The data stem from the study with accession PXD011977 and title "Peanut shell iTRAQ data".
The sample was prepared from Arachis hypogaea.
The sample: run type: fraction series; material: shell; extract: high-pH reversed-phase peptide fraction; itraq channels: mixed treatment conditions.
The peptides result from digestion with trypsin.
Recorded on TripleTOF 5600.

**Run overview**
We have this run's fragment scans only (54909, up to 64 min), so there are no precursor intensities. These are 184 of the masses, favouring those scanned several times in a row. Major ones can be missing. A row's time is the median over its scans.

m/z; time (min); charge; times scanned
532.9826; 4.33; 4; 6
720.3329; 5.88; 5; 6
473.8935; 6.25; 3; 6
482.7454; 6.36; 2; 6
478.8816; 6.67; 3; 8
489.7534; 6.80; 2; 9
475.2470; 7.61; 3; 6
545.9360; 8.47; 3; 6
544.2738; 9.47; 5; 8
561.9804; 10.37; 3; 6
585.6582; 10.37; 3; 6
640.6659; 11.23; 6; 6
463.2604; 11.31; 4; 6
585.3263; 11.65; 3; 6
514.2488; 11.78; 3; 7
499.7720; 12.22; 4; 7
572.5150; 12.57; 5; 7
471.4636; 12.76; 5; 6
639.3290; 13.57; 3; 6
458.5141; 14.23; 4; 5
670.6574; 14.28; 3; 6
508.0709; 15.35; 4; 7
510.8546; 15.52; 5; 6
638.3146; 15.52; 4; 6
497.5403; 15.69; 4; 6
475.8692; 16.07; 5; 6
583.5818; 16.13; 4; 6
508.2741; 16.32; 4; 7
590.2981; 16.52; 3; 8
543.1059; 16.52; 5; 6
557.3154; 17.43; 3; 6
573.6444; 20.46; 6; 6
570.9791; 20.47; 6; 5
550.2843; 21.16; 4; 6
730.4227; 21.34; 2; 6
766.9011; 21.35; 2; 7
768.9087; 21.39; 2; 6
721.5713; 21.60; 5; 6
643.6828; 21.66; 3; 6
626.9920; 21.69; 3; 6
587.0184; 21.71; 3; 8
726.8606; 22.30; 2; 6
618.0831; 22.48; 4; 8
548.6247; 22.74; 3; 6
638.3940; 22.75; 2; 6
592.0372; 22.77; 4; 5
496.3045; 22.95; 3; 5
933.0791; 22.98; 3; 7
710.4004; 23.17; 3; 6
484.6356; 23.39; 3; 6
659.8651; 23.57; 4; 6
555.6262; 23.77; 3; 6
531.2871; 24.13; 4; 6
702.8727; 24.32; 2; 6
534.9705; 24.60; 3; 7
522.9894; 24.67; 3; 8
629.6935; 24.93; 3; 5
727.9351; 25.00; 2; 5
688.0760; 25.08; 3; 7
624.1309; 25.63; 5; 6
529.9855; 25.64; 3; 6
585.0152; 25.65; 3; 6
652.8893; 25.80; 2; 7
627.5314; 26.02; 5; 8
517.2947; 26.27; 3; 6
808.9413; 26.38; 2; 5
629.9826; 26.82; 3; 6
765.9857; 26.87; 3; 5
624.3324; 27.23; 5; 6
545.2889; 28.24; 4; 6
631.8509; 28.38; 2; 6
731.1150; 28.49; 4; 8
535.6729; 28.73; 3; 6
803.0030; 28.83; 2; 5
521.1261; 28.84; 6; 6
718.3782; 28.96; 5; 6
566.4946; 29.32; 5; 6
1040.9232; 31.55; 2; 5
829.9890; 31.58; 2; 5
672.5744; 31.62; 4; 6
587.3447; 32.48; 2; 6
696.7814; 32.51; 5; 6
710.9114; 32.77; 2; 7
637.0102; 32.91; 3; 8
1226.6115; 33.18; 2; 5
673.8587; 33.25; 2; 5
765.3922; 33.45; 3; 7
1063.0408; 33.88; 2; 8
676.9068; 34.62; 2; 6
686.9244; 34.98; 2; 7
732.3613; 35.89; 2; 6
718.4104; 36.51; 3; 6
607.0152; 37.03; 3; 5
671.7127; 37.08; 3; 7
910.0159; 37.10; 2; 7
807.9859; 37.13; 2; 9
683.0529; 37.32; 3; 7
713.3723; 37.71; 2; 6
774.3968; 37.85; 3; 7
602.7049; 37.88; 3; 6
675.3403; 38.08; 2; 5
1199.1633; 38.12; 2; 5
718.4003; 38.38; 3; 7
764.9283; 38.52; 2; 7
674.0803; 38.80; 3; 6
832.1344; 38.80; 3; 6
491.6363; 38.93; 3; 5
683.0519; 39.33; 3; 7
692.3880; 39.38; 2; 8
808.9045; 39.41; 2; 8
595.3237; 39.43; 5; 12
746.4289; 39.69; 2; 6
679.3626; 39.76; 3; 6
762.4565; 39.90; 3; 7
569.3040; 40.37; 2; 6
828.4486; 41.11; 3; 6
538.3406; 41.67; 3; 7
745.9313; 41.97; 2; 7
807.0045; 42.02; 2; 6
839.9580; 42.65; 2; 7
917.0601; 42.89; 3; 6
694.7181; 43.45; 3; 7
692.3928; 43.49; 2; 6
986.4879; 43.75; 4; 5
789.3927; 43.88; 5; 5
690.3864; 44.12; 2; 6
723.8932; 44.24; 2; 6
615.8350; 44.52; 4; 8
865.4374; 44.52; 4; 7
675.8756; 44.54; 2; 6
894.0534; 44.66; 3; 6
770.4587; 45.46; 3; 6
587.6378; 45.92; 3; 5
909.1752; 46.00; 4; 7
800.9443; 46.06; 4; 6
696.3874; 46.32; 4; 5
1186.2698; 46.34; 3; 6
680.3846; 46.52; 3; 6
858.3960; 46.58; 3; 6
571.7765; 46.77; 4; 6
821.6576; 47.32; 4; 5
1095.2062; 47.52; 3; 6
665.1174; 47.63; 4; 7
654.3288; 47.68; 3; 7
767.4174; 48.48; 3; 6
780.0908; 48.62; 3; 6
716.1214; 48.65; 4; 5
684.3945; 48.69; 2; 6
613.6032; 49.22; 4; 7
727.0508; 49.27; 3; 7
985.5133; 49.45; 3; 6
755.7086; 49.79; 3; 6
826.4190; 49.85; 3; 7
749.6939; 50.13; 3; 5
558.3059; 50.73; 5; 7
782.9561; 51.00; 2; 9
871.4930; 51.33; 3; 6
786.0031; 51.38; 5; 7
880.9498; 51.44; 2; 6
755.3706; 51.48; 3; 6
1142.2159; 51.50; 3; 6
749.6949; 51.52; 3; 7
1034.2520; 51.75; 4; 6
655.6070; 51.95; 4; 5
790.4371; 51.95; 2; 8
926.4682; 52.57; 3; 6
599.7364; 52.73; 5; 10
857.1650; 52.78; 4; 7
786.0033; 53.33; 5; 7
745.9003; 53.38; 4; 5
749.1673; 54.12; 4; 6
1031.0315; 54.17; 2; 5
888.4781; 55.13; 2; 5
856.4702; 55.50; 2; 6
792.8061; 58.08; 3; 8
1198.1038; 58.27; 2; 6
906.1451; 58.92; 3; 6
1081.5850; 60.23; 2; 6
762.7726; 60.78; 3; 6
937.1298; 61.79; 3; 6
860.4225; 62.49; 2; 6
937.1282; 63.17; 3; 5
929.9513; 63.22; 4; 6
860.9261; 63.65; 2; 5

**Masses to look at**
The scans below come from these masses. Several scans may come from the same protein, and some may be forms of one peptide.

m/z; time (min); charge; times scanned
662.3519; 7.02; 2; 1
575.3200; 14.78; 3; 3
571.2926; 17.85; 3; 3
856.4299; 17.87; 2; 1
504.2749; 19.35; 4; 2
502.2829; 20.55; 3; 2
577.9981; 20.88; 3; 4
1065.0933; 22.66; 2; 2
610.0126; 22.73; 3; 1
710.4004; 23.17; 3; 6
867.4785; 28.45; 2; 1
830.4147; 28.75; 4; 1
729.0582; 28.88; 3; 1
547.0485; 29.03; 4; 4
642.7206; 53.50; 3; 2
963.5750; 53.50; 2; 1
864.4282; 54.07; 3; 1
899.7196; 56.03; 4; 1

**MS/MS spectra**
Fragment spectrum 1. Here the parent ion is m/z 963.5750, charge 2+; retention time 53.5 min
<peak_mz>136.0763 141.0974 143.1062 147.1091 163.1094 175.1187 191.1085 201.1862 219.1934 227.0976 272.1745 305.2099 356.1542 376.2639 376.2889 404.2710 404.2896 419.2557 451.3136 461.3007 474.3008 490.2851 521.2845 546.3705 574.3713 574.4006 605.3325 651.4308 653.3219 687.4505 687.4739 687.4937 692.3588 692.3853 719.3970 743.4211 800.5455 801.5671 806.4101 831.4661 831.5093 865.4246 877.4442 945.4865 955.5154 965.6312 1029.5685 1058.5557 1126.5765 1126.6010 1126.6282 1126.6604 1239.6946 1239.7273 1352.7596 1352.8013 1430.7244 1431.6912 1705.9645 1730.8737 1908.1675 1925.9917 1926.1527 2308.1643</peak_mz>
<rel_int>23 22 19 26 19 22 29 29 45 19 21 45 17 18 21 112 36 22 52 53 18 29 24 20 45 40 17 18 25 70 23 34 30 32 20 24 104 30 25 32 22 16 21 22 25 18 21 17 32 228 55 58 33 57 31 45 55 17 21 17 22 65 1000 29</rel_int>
Call: (itraq8)-VGLLLPGLQQELVSR
Estimated confidence: 0.90
Identified fragments:
175.12  y1
474.30  y4
1029.57  y9
1126.63  y10
1239.69  y11
1352.80  y12
461.30  b2
687.47  b4
800.55  b5
955.52  y8-NH3
376.29  a1
305.21  tag ion

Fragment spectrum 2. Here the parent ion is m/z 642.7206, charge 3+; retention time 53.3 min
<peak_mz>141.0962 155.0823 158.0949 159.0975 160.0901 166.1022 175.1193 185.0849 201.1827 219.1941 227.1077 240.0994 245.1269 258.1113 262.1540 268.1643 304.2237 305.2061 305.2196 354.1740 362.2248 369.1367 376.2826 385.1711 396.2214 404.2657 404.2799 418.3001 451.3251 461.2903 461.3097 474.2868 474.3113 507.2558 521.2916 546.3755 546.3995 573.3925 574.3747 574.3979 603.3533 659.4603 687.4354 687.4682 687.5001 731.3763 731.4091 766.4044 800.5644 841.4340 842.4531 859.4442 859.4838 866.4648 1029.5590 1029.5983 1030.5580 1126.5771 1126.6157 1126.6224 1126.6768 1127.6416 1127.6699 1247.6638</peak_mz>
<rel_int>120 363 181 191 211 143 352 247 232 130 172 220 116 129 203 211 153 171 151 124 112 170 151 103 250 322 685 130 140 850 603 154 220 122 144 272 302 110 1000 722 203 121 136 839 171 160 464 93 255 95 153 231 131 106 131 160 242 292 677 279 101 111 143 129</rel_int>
Same neutral mass as scan 1, at another charge and at about the same time. Shared peaks include scan 1's b2, b4, b5, y1, y4, y9 and y10.
Call: (itraq8)-VGLLLPGLQQELVSR
Estimated confidence: 0.99
Identified fragments:
175.12  y1
262.15  y2
474.31  y4
603.35  y5
731.41  y6
859.48  y7
1029.56  y9
1126.62  y10
404.28  b1
461.31  b2
574.40  b3
687.47  b4
800.56  b5
158.09  y1-NH3
245.13  y2-NH3
842.45  y7-NH3
376.28  a1
546.40  a3

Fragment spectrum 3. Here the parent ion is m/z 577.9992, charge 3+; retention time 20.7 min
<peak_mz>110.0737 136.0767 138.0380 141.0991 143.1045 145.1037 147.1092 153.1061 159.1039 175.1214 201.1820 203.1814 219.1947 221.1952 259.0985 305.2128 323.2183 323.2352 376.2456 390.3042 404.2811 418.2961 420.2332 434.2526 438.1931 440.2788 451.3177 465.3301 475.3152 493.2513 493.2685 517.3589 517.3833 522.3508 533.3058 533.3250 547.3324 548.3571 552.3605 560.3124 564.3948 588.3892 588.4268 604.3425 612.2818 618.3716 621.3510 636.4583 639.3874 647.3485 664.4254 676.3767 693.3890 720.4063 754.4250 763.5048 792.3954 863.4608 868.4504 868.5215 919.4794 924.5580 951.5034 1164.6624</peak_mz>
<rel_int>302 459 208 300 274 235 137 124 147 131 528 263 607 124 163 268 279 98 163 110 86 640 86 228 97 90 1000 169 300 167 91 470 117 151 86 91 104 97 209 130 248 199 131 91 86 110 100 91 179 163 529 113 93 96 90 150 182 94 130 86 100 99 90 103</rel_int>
Call: (itraq8)-LVFVTNN(deam)STK(itraq8)
Estimated confidence: 0.85
Other contenders: (itraq8)-LVFVTN(deam)NSTK(itraq8) - 0.15
Same sequence; the site is what is uncertain.
Identified fragments for the leading candidate:
451.32  y1
552.36  y2
639.39  y3
754.43  y4
868.45  y5
418.30  b1
517.36  b2
664.43  b3
763.50  b4
951.50  y6-H2O
390.30  a1

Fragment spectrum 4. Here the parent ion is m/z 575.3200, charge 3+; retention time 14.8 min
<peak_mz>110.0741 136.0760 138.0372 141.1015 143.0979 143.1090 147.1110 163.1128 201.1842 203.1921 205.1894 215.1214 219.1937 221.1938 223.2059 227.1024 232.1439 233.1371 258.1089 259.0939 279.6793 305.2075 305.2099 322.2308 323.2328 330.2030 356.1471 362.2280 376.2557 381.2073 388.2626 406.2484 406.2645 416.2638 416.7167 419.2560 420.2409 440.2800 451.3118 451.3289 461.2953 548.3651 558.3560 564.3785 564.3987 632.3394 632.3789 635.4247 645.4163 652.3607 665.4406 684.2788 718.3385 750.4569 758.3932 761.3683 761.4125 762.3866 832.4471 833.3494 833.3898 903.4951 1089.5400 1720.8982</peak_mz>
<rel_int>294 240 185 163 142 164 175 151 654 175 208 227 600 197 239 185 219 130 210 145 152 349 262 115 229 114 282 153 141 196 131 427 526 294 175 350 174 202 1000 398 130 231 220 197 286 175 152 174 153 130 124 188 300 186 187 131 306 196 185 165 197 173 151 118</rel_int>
Call: (itraq8)-TPEEAAADAIK(itraq8)
Estimated confidence: 0.99
Identified fragments:
451.31  y1
564.40  y2
750.46  y4
406.26  b1
761.41  b4
832.45  b5
1089.54  b8

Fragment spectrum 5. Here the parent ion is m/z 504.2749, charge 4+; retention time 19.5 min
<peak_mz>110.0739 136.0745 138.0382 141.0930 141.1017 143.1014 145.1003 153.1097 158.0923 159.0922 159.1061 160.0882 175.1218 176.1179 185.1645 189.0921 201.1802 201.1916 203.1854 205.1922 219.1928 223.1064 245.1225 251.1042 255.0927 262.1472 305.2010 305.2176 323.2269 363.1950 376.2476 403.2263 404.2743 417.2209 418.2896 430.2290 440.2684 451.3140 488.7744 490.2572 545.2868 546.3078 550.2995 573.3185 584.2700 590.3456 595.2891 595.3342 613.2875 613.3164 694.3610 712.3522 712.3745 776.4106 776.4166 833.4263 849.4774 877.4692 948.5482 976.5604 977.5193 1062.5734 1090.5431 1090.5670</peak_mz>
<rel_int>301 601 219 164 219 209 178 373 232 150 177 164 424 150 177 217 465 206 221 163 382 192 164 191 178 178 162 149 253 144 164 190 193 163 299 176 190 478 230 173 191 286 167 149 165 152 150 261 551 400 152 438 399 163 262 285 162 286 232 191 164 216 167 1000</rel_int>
Call: (itraq8)-REGETVNVLVSYTSR
Estimated confidence: 0.99
Identified fragments:
175.12  y1
262.15  y2
363.20  y3
613.29  y5
712.35  y6
590.35  b2
776.42  b4
877.47  b5
488.77  b6 2+
1090.57  b7
595.33  b8 2+
158.09  y1-NH3
245.12  y2-NH3
595.29  y5-H2O
694.36  y6-H2O
573.32  b2-NH3
430.23  b5-H2O 2+
1062.57  a7
136.07  Y immonium

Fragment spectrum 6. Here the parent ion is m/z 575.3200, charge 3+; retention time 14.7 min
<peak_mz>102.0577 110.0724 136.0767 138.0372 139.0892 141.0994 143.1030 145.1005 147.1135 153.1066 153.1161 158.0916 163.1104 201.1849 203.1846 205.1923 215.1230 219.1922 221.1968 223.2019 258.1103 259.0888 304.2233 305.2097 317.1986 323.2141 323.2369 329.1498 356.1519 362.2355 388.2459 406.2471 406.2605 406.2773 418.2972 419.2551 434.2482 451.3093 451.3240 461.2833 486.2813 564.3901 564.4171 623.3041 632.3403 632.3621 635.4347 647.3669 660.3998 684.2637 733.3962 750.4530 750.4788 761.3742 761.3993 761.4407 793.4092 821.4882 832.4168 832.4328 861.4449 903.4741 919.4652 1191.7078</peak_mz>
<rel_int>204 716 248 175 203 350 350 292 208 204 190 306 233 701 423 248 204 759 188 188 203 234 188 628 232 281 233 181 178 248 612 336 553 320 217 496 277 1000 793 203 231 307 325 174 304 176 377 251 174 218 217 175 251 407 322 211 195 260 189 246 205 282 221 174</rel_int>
Same precursor as scan 4 and at about the same time. Shared peaks include scan 4's b1, b4 and b5.
Call: (itraq8)-TPEEAAADAIK(itraq8)
Estimated confidence: 0.99
Identified fragments:
451.32  y1
635.43  y3
750.48  y4
821.49  y5
406.26  b1
632.36  b3
761.40  b4
832.43  b5
903.47  b6

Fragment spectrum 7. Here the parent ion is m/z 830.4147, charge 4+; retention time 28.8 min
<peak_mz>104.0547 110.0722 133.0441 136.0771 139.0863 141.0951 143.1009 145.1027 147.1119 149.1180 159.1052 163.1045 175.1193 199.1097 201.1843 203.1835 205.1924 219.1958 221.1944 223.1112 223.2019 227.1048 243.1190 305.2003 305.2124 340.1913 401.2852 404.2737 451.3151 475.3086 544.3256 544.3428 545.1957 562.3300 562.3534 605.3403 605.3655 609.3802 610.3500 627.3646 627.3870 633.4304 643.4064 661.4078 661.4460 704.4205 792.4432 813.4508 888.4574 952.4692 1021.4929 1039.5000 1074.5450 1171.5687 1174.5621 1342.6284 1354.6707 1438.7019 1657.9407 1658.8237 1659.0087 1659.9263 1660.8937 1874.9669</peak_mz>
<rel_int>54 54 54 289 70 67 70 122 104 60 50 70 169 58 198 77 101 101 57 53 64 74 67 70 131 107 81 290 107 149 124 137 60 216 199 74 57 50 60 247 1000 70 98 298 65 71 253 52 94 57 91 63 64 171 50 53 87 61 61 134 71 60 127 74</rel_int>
Call: (itraq8)-VASVMC(cam)SYNQVN(deam)GK(itraq8)PTC(cam)ADPELLR
Estimated confidence: 0.90
Identified fragments:
175.12  y1
401.29  y3
627.39  y5
813.45  y7
1074.55  y9
1171.57  y10
1660.89  y12
888.46  y13 2+
1874.97  y14
404.27  b1
562.35  b3
661.41  b4
609.38  y5-H2O
610.35  y5-NH3
544.34  b3-H2O
643.41  b4-H2O
1021.49  b7-H2O
704.42  int(VN(deam)GK(itraq8))
104.05  M immonium
133.04  C(cam) immonium
136.08  Y immonium
305.21  tag ion

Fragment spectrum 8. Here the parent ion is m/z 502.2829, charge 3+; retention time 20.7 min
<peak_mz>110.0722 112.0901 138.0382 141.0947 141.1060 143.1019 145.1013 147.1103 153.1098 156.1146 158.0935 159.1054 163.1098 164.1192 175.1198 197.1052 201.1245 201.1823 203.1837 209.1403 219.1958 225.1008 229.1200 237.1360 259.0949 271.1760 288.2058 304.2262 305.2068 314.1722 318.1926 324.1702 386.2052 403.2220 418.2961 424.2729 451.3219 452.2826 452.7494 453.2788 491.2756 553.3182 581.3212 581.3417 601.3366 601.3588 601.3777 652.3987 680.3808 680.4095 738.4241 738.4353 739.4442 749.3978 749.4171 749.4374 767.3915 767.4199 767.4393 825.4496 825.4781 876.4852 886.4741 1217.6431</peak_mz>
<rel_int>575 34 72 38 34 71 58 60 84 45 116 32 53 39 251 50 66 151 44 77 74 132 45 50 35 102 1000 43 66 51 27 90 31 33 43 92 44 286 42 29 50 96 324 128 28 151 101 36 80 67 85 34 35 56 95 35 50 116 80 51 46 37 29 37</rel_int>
Call: (itraq8)-FEVSHVVDLR
Estimated confidence: 0.99
Identified fragments:
175.12  y1
288.21  y2
403.22  y3
601.36  y5
738.42  y6
825.45  y7
452.28  b1
581.32  b2
680.38  b3
767.42  b4
452.75  b5 2+
1217.64  b8
158.09  y1-NH3
271.18  y2-NH3
386.21  y3-NH3
749.42  b4-H2O
886.47  b5-H2O
553.32  a2
652.40  a3
209.14  int(HV-CO)
237.14  int(HV)
314.17  int(VVD)
110.07  H immonium

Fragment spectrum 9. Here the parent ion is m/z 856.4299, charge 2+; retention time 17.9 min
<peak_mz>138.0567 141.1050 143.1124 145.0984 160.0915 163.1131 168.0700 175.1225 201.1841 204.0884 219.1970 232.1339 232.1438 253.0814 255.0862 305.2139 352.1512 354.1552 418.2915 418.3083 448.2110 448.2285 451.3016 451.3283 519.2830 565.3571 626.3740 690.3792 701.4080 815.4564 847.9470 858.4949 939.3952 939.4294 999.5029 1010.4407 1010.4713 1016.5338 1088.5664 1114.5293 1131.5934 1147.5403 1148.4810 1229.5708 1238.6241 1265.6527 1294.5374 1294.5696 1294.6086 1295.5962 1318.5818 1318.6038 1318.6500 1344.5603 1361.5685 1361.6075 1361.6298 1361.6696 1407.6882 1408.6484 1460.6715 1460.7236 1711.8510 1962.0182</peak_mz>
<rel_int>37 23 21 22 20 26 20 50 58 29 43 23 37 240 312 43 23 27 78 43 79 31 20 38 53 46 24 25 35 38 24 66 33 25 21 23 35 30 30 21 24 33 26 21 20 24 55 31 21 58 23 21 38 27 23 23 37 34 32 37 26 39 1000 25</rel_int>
Call: (itraq8)-IFHAGTAFDSEGR
Estimated confidence: 0.90
Identified fragments:
232.14  y2
448.21  y4
939.43  y9
1010.44  y10
1294.57  y12
418.29  b1
565.36  b2
1131.59  b8-H2O
1711.85  precursor

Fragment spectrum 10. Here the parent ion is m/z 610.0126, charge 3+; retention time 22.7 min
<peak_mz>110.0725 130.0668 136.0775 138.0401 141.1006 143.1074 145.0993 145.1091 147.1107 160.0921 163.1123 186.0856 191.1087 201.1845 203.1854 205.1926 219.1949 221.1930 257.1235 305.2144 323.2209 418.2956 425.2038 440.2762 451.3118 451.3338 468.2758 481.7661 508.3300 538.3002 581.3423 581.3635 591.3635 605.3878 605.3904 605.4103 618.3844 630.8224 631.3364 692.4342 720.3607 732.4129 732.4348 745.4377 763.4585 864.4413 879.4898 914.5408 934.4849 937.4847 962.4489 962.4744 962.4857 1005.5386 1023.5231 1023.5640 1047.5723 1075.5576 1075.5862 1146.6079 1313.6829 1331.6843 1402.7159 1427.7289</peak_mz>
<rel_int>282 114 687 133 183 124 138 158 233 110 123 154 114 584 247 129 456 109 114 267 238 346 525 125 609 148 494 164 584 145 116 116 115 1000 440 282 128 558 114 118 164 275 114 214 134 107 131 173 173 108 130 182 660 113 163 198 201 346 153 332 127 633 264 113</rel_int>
Call: (itraq8)-IEANFSGLSPGK(itraq8)
Estimated confidence: 0.99
Identified fragments:
451.31  y1
508.33  y2
605.39  y3
692.43  y4
418.30  b1
618.38  b3
732.41  b4
879.49  b5
1023.52  b7
1005.54  b7-H2O
305.21  tag ion

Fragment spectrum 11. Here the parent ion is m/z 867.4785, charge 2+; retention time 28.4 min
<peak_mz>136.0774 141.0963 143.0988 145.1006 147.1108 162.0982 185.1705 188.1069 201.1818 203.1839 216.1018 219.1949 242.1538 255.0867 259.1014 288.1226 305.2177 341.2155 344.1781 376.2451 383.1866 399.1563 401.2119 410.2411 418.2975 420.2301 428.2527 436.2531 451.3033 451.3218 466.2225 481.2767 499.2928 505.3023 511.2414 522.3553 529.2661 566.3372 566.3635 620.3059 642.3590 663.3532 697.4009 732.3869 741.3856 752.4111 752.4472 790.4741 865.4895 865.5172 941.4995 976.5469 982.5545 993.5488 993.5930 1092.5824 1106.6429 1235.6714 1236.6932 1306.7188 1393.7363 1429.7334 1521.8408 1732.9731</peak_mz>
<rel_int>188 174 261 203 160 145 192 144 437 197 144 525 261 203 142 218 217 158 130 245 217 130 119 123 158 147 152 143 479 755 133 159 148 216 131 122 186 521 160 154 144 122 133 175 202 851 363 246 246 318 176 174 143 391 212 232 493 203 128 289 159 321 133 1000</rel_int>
Call: VLQSAELQLWDK(itraq8)
Estimated confidence: 0.99
Identified fragments:
451.32  y1
566.34  y2
752.41  y3
865.52  y4
993.55  y5
1106.64  y6
1235.67  y7
1306.72  y8
1393.74  y9
1521.84  y10
341.22  b3
428.25  b4
499.29  b5
982.55  b9
976.55  y5-NH3
410.24  b4-H2O
481.28  b5-H2O

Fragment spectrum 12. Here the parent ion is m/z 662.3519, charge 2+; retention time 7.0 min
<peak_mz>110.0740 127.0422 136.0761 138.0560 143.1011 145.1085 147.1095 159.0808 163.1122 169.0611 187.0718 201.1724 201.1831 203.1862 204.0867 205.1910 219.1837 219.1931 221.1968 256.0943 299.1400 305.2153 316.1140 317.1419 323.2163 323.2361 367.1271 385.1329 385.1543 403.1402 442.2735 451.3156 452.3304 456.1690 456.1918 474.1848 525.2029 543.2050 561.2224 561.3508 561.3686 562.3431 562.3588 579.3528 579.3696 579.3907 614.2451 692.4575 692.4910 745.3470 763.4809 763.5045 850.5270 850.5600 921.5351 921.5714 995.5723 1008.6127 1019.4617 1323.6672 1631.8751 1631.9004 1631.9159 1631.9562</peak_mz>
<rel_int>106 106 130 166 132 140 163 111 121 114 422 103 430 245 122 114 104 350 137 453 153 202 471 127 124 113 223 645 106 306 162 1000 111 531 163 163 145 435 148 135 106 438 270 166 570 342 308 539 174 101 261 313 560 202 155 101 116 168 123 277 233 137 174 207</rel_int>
Call: (ac)-SGESASAIQK(itraq8)
Estimated confidence: 0.99
Identified fragments:
451.32  y1
579.37  y2
692.46  y3
763.50  y4
850.53  y5
921.57  y6
1008.61  y7
187.07  b2
316.11  b3
403.14  b4
474.18  b5
561.22  b6
745.35  b8
561.37  y2-H2O
562.34  y2-NH3
169.06  b2-H2O
385.13  b4-H2O
456.17  b5-H2O
543.21  b6-H2O
614.25  b7-H2O
305.22  tag ion

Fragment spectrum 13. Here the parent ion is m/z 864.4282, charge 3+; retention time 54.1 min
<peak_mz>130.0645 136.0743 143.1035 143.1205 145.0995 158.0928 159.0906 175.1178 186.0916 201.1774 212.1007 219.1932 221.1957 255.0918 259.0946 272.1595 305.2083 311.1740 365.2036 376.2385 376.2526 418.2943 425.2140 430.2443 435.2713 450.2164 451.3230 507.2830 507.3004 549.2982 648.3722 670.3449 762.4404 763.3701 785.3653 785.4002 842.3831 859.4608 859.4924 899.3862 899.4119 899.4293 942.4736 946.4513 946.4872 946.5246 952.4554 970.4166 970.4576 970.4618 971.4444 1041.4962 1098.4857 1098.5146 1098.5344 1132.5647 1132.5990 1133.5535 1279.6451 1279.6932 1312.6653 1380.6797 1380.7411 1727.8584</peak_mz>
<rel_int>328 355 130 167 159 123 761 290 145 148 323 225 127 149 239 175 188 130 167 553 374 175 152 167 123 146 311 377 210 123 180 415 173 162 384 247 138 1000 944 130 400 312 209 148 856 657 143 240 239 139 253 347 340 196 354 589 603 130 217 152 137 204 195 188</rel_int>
Call: (itraq8)-AMYN(deam)GGAAGLTFWSPNVNIFR
Estimated confidence: 0.95
Identified fragments:
175.12  y1
435.27  y3
648.37  y5
762.44  y6
859.49  y7
430.24  y7 2+
946.52  y8
1132.60  y9
1279.65  y10
1380.68  y11
376.25  b1
507.28  b2
670.34  b3
785.37  b4
899.43  b6
970.46  b7
1041.50  b8
1098.51  b9
1312.67  b11
158.09  y1-NH3
952.46  b7-H2O
212.10  int(PN)
272.16  int(GLT)
311.17  int(PNV)
425.21  int(PNVN)
136.07  Y immonium
159.09  W immonium

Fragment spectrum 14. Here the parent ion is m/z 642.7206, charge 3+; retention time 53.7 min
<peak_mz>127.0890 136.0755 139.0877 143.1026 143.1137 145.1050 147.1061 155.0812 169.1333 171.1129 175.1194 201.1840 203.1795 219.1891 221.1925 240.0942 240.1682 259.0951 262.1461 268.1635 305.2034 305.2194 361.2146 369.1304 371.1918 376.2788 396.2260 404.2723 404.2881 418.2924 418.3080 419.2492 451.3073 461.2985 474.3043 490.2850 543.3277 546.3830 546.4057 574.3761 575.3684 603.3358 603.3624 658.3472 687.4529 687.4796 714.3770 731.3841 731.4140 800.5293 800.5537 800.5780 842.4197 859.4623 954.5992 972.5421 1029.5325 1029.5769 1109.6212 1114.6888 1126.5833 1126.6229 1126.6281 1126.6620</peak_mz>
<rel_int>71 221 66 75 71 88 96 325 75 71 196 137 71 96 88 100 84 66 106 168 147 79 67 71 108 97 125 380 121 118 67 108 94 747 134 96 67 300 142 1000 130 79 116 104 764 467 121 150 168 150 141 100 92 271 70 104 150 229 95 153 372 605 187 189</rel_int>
Same precursor as scan 2 and at about the same time. Shared peaks include that scan's b4, b5, y1, y2, y4, y6, y9 and y10.
Call: (itraq8)-VGLLLPGLQQELVSR
Estimated confidence: 0.99
Identified fragments:
175.12  y1
262.15  y2
361.21  y3
474.30  y4
603.34  y5
731.41  y6
859.46  y7
972.54  y8
1029.58  y9
1126.62  y10
404.29  b1
461.30  b2
574.38  b3
687.48  b4
800.55  b5
714.38  y6-NH3
376.28  a1
546.38  a3
155.08  int(PG)
171.11  int(GL)
268.16  int(LPG)
371.19  int(QEL)
396.23  int(PGLQ)

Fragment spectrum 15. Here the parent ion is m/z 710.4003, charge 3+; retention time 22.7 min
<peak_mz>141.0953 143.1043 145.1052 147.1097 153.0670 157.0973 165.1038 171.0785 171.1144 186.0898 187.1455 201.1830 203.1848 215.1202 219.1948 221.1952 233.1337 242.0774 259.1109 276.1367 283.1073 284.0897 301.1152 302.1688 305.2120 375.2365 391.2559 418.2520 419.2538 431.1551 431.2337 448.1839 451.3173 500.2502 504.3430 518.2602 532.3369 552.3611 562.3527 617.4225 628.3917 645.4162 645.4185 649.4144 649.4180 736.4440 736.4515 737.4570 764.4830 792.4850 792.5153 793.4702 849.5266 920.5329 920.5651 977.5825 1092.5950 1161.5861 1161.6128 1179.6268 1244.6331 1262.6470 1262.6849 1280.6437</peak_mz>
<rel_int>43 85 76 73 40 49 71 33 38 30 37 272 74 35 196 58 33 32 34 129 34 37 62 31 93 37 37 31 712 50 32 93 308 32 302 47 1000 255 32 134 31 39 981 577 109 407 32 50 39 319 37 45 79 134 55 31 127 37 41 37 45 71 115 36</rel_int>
Call: (itraq8)-NLIFQGDSTISPTK(itraq8)
Estimated confidence: 0.99
Identified fragments:
451.32  y1
552.36  y2
649.42  y3
736.45  y4
849.53  y5
419.25  b1
532.34  b2
645.42  b3
792.49  b4
920.57  b5
977.58  b6
1092.60  b7
1179.63  b8
628.39  b3-NH3
1161.61  b8-H2O
1262.68  b9-H2O
391.26  a1
504.34  a2
617.42  a3
301.12  int(QGD)
302.17  int(STI)
448.18  int(FQGD)
305.21  tag ion

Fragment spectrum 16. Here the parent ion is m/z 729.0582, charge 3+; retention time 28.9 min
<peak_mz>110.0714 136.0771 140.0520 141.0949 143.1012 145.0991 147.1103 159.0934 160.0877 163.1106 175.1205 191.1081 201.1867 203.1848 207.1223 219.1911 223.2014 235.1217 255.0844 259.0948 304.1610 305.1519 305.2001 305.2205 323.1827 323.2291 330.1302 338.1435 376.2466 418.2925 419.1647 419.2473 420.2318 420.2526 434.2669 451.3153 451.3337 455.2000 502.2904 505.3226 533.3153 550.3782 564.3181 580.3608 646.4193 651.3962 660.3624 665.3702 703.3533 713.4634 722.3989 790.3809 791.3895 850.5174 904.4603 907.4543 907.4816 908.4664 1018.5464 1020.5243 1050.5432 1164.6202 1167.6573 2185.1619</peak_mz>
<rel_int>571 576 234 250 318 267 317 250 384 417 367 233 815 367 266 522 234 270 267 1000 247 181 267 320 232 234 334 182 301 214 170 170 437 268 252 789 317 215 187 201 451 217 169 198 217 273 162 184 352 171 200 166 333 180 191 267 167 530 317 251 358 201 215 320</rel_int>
Call: (itraq8)-DLIWADYGPHYVK(itraq8)
Estimated confidence: 0.99
Identified fragments:
451.32  y1
550.38  y2
713.46  y3
850.52  y4
1167.66  y7
420.23  b1
533.32  b2
646.42  b3
1018.55  b6
505.32  a2
455.20  int(YGPH)
110.07  H immonium
136.08  Y immonium
159.09  W immonium

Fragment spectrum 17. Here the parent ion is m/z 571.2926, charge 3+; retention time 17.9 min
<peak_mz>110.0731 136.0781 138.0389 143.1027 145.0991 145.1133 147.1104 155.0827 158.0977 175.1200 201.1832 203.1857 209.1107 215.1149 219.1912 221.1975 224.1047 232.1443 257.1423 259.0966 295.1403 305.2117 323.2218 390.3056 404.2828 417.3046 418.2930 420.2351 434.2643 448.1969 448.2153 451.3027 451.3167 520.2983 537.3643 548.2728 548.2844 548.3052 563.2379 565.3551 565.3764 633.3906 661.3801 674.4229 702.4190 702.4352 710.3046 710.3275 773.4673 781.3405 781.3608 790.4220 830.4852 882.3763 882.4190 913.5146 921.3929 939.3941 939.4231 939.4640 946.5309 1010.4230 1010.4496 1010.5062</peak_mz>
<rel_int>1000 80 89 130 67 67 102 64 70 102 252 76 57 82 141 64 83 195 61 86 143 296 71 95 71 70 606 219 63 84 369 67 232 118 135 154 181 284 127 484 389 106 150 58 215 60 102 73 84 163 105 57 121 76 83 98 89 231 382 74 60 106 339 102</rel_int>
The same neutral mass as scan 9, at another charge and at about the same time. The peaks in common include scan 9's b1, b2, y2, y4, y9 and y10.
Call: (itraq8)-IFHAGTAFDSEGR
Estimated confidence: 0.99
Identified fragments:
175.12  y1
232.14  y2
448.22  y4
563.24  y5
710.30  y6
781.34  y7
939.42  y9
1010.45  y10
418.29  b1
565.36  b2
702.42  b3
773.47  b4
830.49  b5
215.11  y2-NH3
921.39  y9-H2O
913.51  b6-H2O
390.31  a1
537.36  a2
674.42  a3
110.07  H immonium
305.21  tag ion

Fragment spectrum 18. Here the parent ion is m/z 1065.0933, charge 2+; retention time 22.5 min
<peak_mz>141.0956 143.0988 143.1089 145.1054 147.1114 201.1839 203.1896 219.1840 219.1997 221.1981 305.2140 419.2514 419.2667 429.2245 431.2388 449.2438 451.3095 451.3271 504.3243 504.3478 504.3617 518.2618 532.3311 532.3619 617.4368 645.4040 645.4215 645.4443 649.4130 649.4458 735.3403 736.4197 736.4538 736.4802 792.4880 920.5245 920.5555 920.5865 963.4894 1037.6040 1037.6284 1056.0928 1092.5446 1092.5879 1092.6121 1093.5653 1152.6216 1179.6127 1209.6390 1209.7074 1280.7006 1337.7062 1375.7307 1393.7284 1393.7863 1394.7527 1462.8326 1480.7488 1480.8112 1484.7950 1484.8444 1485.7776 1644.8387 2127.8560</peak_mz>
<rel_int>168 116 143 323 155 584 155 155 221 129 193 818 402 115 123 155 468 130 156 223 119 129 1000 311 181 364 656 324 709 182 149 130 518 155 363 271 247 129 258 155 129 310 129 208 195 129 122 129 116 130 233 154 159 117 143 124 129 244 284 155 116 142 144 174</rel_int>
The same neutral mass as scan 15, in a different charge state and at about the same time. Recurring here: that scan's b3, b4, b5, b7, b8, y1, y3 and y4.
Call: (itraq8)-NLIFQGDSTISPTK(itraq8)
Estimated confidence: 0.99
Identified fragments:
451.31  y1
649.41  y3
736.45  y4
1037.60  y7
1152.62  y8
1209.64  y9
1337.71  y10
1484.80  y11
419.25  b1
532.33  b2
645.42  b3
792.49  b4
920.56  b5
1092.59  b7
1179.61  b8
1280.70  b9
1393.79  b10
1480.81  b11
1375.73  b10-H2O
504.35  a2
617.44  a3
1056.09  precursor-H2O 2+

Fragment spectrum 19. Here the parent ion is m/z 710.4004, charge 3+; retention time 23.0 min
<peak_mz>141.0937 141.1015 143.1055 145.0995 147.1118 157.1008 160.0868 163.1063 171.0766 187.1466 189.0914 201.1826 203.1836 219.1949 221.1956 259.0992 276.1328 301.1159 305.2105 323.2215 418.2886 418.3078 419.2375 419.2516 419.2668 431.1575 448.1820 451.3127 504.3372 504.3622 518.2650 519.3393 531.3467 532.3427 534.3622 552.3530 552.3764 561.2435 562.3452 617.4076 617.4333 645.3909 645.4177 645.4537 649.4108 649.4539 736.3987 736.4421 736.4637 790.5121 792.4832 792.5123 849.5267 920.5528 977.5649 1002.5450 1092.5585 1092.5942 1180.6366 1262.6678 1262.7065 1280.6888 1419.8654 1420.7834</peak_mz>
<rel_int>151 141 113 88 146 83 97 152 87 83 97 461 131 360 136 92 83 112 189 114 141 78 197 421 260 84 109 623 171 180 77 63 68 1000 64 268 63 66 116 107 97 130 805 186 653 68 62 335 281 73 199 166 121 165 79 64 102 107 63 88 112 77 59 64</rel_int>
The same precursor as scan 15 and at about the same time. The peaks in common include scan 15's b5, b6, b7, y1, y2, y3, y4 and y5.
Call: (itraq8)-NLIFQGDSTISPTK(itraq8)
Estimated confidence: 0.99
Identified fragments:
451.31  y1
552.35  y2
649.41  y3
736.44  y4
849.53  y5
419.25  b1
532.34  b2
645.42  b3
792.48  b4
920.55  b5
977.56  b6
1092.59  b7
1280.69  b9
1262.67  b9-H2O
504.34  a2
617.43  a3
276.13  int(FQ)
448.18  int(FQGD)
305.21  tag ion

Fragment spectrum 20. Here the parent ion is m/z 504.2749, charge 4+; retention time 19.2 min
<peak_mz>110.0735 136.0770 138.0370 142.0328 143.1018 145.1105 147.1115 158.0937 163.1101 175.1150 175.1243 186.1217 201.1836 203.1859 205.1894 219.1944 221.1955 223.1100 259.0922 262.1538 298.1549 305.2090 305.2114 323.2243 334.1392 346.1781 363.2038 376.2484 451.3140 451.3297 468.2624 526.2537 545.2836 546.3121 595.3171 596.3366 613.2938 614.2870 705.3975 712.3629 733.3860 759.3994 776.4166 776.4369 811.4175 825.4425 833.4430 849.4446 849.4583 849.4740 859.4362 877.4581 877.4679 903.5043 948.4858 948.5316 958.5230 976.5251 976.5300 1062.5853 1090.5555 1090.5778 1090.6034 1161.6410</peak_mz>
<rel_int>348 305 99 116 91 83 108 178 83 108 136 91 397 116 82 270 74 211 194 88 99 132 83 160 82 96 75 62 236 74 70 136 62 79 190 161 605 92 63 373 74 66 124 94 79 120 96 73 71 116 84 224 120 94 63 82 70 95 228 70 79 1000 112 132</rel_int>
Same precursor as scan 5 and at about the same time. Recurring here: scan 5's b4, b5, b7, y2, y3, y5 and y6.
Call: (itraq8)-REGETVNVLVSYTSR
Estimated confidence: 0.99
Identified fragments:
262.15  y2
363.20  y3
526.25  y4
613.29  y5
712.36  y6
825.44  y7
776.42  b4
877.47  b5
976.53  b6
1090.58  b7
595.32  b8 2+
158.09  y1-NH3
346.18  y3-NH3
759.40  b4-NH3
958.52  b6-H2O
849.47  a5
1062.59  a7
136.08  Y immonium
305.21  tag ion

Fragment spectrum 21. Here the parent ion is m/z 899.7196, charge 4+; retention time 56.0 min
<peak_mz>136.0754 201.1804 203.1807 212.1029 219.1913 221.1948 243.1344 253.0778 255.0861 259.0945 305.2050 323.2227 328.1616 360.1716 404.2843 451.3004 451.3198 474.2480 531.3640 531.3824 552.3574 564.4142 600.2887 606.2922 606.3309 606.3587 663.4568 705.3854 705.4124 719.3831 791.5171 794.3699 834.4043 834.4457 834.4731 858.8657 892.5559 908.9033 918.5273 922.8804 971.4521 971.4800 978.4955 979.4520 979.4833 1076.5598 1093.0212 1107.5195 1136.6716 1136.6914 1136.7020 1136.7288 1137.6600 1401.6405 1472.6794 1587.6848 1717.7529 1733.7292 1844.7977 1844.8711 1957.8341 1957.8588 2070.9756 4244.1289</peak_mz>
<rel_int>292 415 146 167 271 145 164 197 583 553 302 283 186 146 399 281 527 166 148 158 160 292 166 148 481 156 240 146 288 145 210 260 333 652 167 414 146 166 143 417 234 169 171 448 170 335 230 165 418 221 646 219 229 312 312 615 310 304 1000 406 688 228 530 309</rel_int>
Call: (itraq8)-EDDGLHLDSDADEQLLLYIPFTQVIK(itraq8)
Estimated confidence: 0.99
Identified fragments:
451.32  y1
791.52  y4
1136.70  y7
834.40  b5
971.48  b6
600.29  b8 2+
1401.64  b10
1472.68  b11
1587.68  b12
794.37  b12 2+
858.87  b13 2+
1844.80  b14
1957.86  b15
979.45  b15 2+
2070.98  b16
136.08  Y immonium

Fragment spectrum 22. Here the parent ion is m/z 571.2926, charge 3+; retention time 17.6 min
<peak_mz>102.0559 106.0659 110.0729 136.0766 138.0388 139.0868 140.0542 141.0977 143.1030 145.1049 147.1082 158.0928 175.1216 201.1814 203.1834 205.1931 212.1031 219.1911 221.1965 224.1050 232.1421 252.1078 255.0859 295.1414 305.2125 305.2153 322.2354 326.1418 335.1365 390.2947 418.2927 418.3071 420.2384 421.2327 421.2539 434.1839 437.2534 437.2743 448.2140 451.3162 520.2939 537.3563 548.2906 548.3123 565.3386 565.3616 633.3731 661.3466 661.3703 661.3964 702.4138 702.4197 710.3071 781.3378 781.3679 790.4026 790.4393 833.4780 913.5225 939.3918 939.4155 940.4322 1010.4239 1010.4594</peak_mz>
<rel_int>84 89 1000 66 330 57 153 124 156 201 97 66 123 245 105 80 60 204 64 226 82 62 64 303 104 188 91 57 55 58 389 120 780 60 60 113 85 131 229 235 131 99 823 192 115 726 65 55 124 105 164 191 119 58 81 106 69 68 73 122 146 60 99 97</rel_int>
Same precursor as scan 17 and at about the same time. The peaks in common include that scan's b3, y1, y2, y4, y6, y7, y9 and y10.
Call: (itraq8)-IFHAGTAFDSEGR
Estimated confidence: 0.99
Identified fragments:
175.12  y1
232.14  y2
448.21  y4
710.31  y6
781.34  y7
939.42  y9
1010.46  y10
418.29  b1
565.36  b2
702.42  b3
158.09  y1-NH3
913.52  b6-H2O
390.29  a1
102.06  E immonium
110.07  H immonium
305.21  tag ion

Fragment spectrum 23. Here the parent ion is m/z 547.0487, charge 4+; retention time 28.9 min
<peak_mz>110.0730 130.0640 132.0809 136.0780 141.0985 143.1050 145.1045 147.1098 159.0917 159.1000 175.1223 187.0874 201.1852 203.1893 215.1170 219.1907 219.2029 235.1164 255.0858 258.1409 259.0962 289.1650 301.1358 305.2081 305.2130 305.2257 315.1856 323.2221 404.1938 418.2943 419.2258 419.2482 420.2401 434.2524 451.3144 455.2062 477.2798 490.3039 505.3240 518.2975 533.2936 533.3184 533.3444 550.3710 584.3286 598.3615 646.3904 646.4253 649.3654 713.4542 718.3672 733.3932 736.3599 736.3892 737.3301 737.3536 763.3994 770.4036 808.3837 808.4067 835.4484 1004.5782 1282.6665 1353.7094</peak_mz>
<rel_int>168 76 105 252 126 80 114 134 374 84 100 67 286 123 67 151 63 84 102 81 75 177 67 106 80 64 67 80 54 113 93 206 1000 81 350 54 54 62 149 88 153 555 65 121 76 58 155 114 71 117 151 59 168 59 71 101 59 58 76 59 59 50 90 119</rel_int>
Same neutral mass as scan 16, at another charge and at about the same time. Shared peaks include that scan's b1, b2, y1 and y3.
Call: (itraq8)-DLIWADYGPHYVK(itraq8)
Estimated confidence: 0.99
Identified fragments:
451.31  y1
713.45  y3
1004.58  y6
584.33  y7 2+
1282.67  y8
1353.71  y9
770.40  y10 2+
420.24  b1
533.32  b2
505.32  a2
235.12  int(PH)
455.21  int(YGPH)
110.07  H immonium
136.08  Y immonium
159.09  W immonium
305.21  tag ion

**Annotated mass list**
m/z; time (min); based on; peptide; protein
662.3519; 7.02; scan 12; (ac)-SGESASAIQK(itraq8); PITH domain-containing protein (A0A6B9V7N0)
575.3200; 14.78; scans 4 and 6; (itraq8)-TPEEAAADAIK(itraq8); Fibronectin type III-like domain-containing protein (A0A444ZFA5)
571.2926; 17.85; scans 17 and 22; (itraq8)-IFHAGTAFDSEGR; Phosphoribosylamine--glycine ligase (A0A445E7J0)
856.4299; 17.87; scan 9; (itraq8)-IFHAGTAFDSEGR; Phosphoribosylamine--glycine ligase (A0A445E7J0)
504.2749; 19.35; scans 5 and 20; (itraq8)-REGETVNVLVSYTSR; Legume lectin domain-containing protein (A0A444XSK8)
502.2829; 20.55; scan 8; (itraq8)-FEVSHVVDLR; Legume lectin domain-containing protein (A0A444XSK8)
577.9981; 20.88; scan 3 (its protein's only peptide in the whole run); (itraq8)-LVFVTNN(deam)STK(itraq8) (site uncertain); phosphoglycolate phosphatase (A0A444ZQV2) (rests on one peptide)
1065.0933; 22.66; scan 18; (itraq8)-NLIFQGDSTISPTK(itraq8); Legume lectin domain-containing protein (A0A444XSK8)
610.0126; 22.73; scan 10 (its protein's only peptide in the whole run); (itraq8)-IEANFSGLSPGK(itraq8); Superoxide dismutase copper chaperone (A0A445ER89) (rests on one peptide)
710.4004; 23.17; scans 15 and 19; (itraq8)-NLIFQGDSTISPTK(itraq8); Legume lectin domain-containing protein (A0A444XSK8)
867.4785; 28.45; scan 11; VLQSAELQLWDK(itraq8); Legume lectin domain-containing protein (A0A444XSK8)
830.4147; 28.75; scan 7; (itraq8)-VASVMC(cam)SYNQVN(deam)GK(itraq8)PTC(cam)ADPELLR; Fibronectin type III-like domain-containing protein (A0A444ZFA5)
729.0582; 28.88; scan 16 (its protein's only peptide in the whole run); (itraq8)-DLIWADYGPHYVK(itraq8); Cytochrome P450 98A2 (A0A444YQB3) (rests on one peptide)
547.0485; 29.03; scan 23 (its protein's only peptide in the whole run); (itraq8)-DLIWADYGPHYVK(itraq8); Cytochrome P450 98A2 (A0A444YQB3) (rests on one peptide)
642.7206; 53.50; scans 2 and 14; (itraq8)-VGLLLPGLQQELVSR; Fibronectin type III-like domain-containing protein (A0A444ZFA5)
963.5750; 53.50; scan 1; (itraq8)-VGLLLPGLQQELVSR; Fibronectin type III-like domain-containing protein (A0A444ZFA5)
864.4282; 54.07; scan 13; (itraq8)-AMYN(deam)GGAAGLTFWSPNVNIFR; Fibronectin type III-like domain-containing protein (A0A444ZFA5)
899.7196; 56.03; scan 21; (itraq8)-EDDGLHLDSDADEQLLLYIPFTQVIK(itraq8); PITH domain-containing protein (A0A6B9V7N0)

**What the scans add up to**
- Scans 1, 2, 4, 6, 7, 13 and 14: 4 peptides of Fibronectin type III-like domain-containing protein (Ahy_B04g070162, A0A444ZFA5). These scans cover residues 213-233, 322-345, 377-387 and 572-586 of its 841 residues.
- Scans 5, 8, 11, 15, 18, 19 and 20: 4 peptides of Legume lectin domain-containing protein (Ahy_B09g098981, A0A444XSK8). These scans cover residues 49-62, 84-95, 195-209 and 225-234 of its 275 residues.
- Scans 12 and 21: 2 peptides of PITH domain-containing protein (DS421_19g655410, A0A6B9V7N0). These scans cover residues 2-11 and 46-71 of its 176 residues.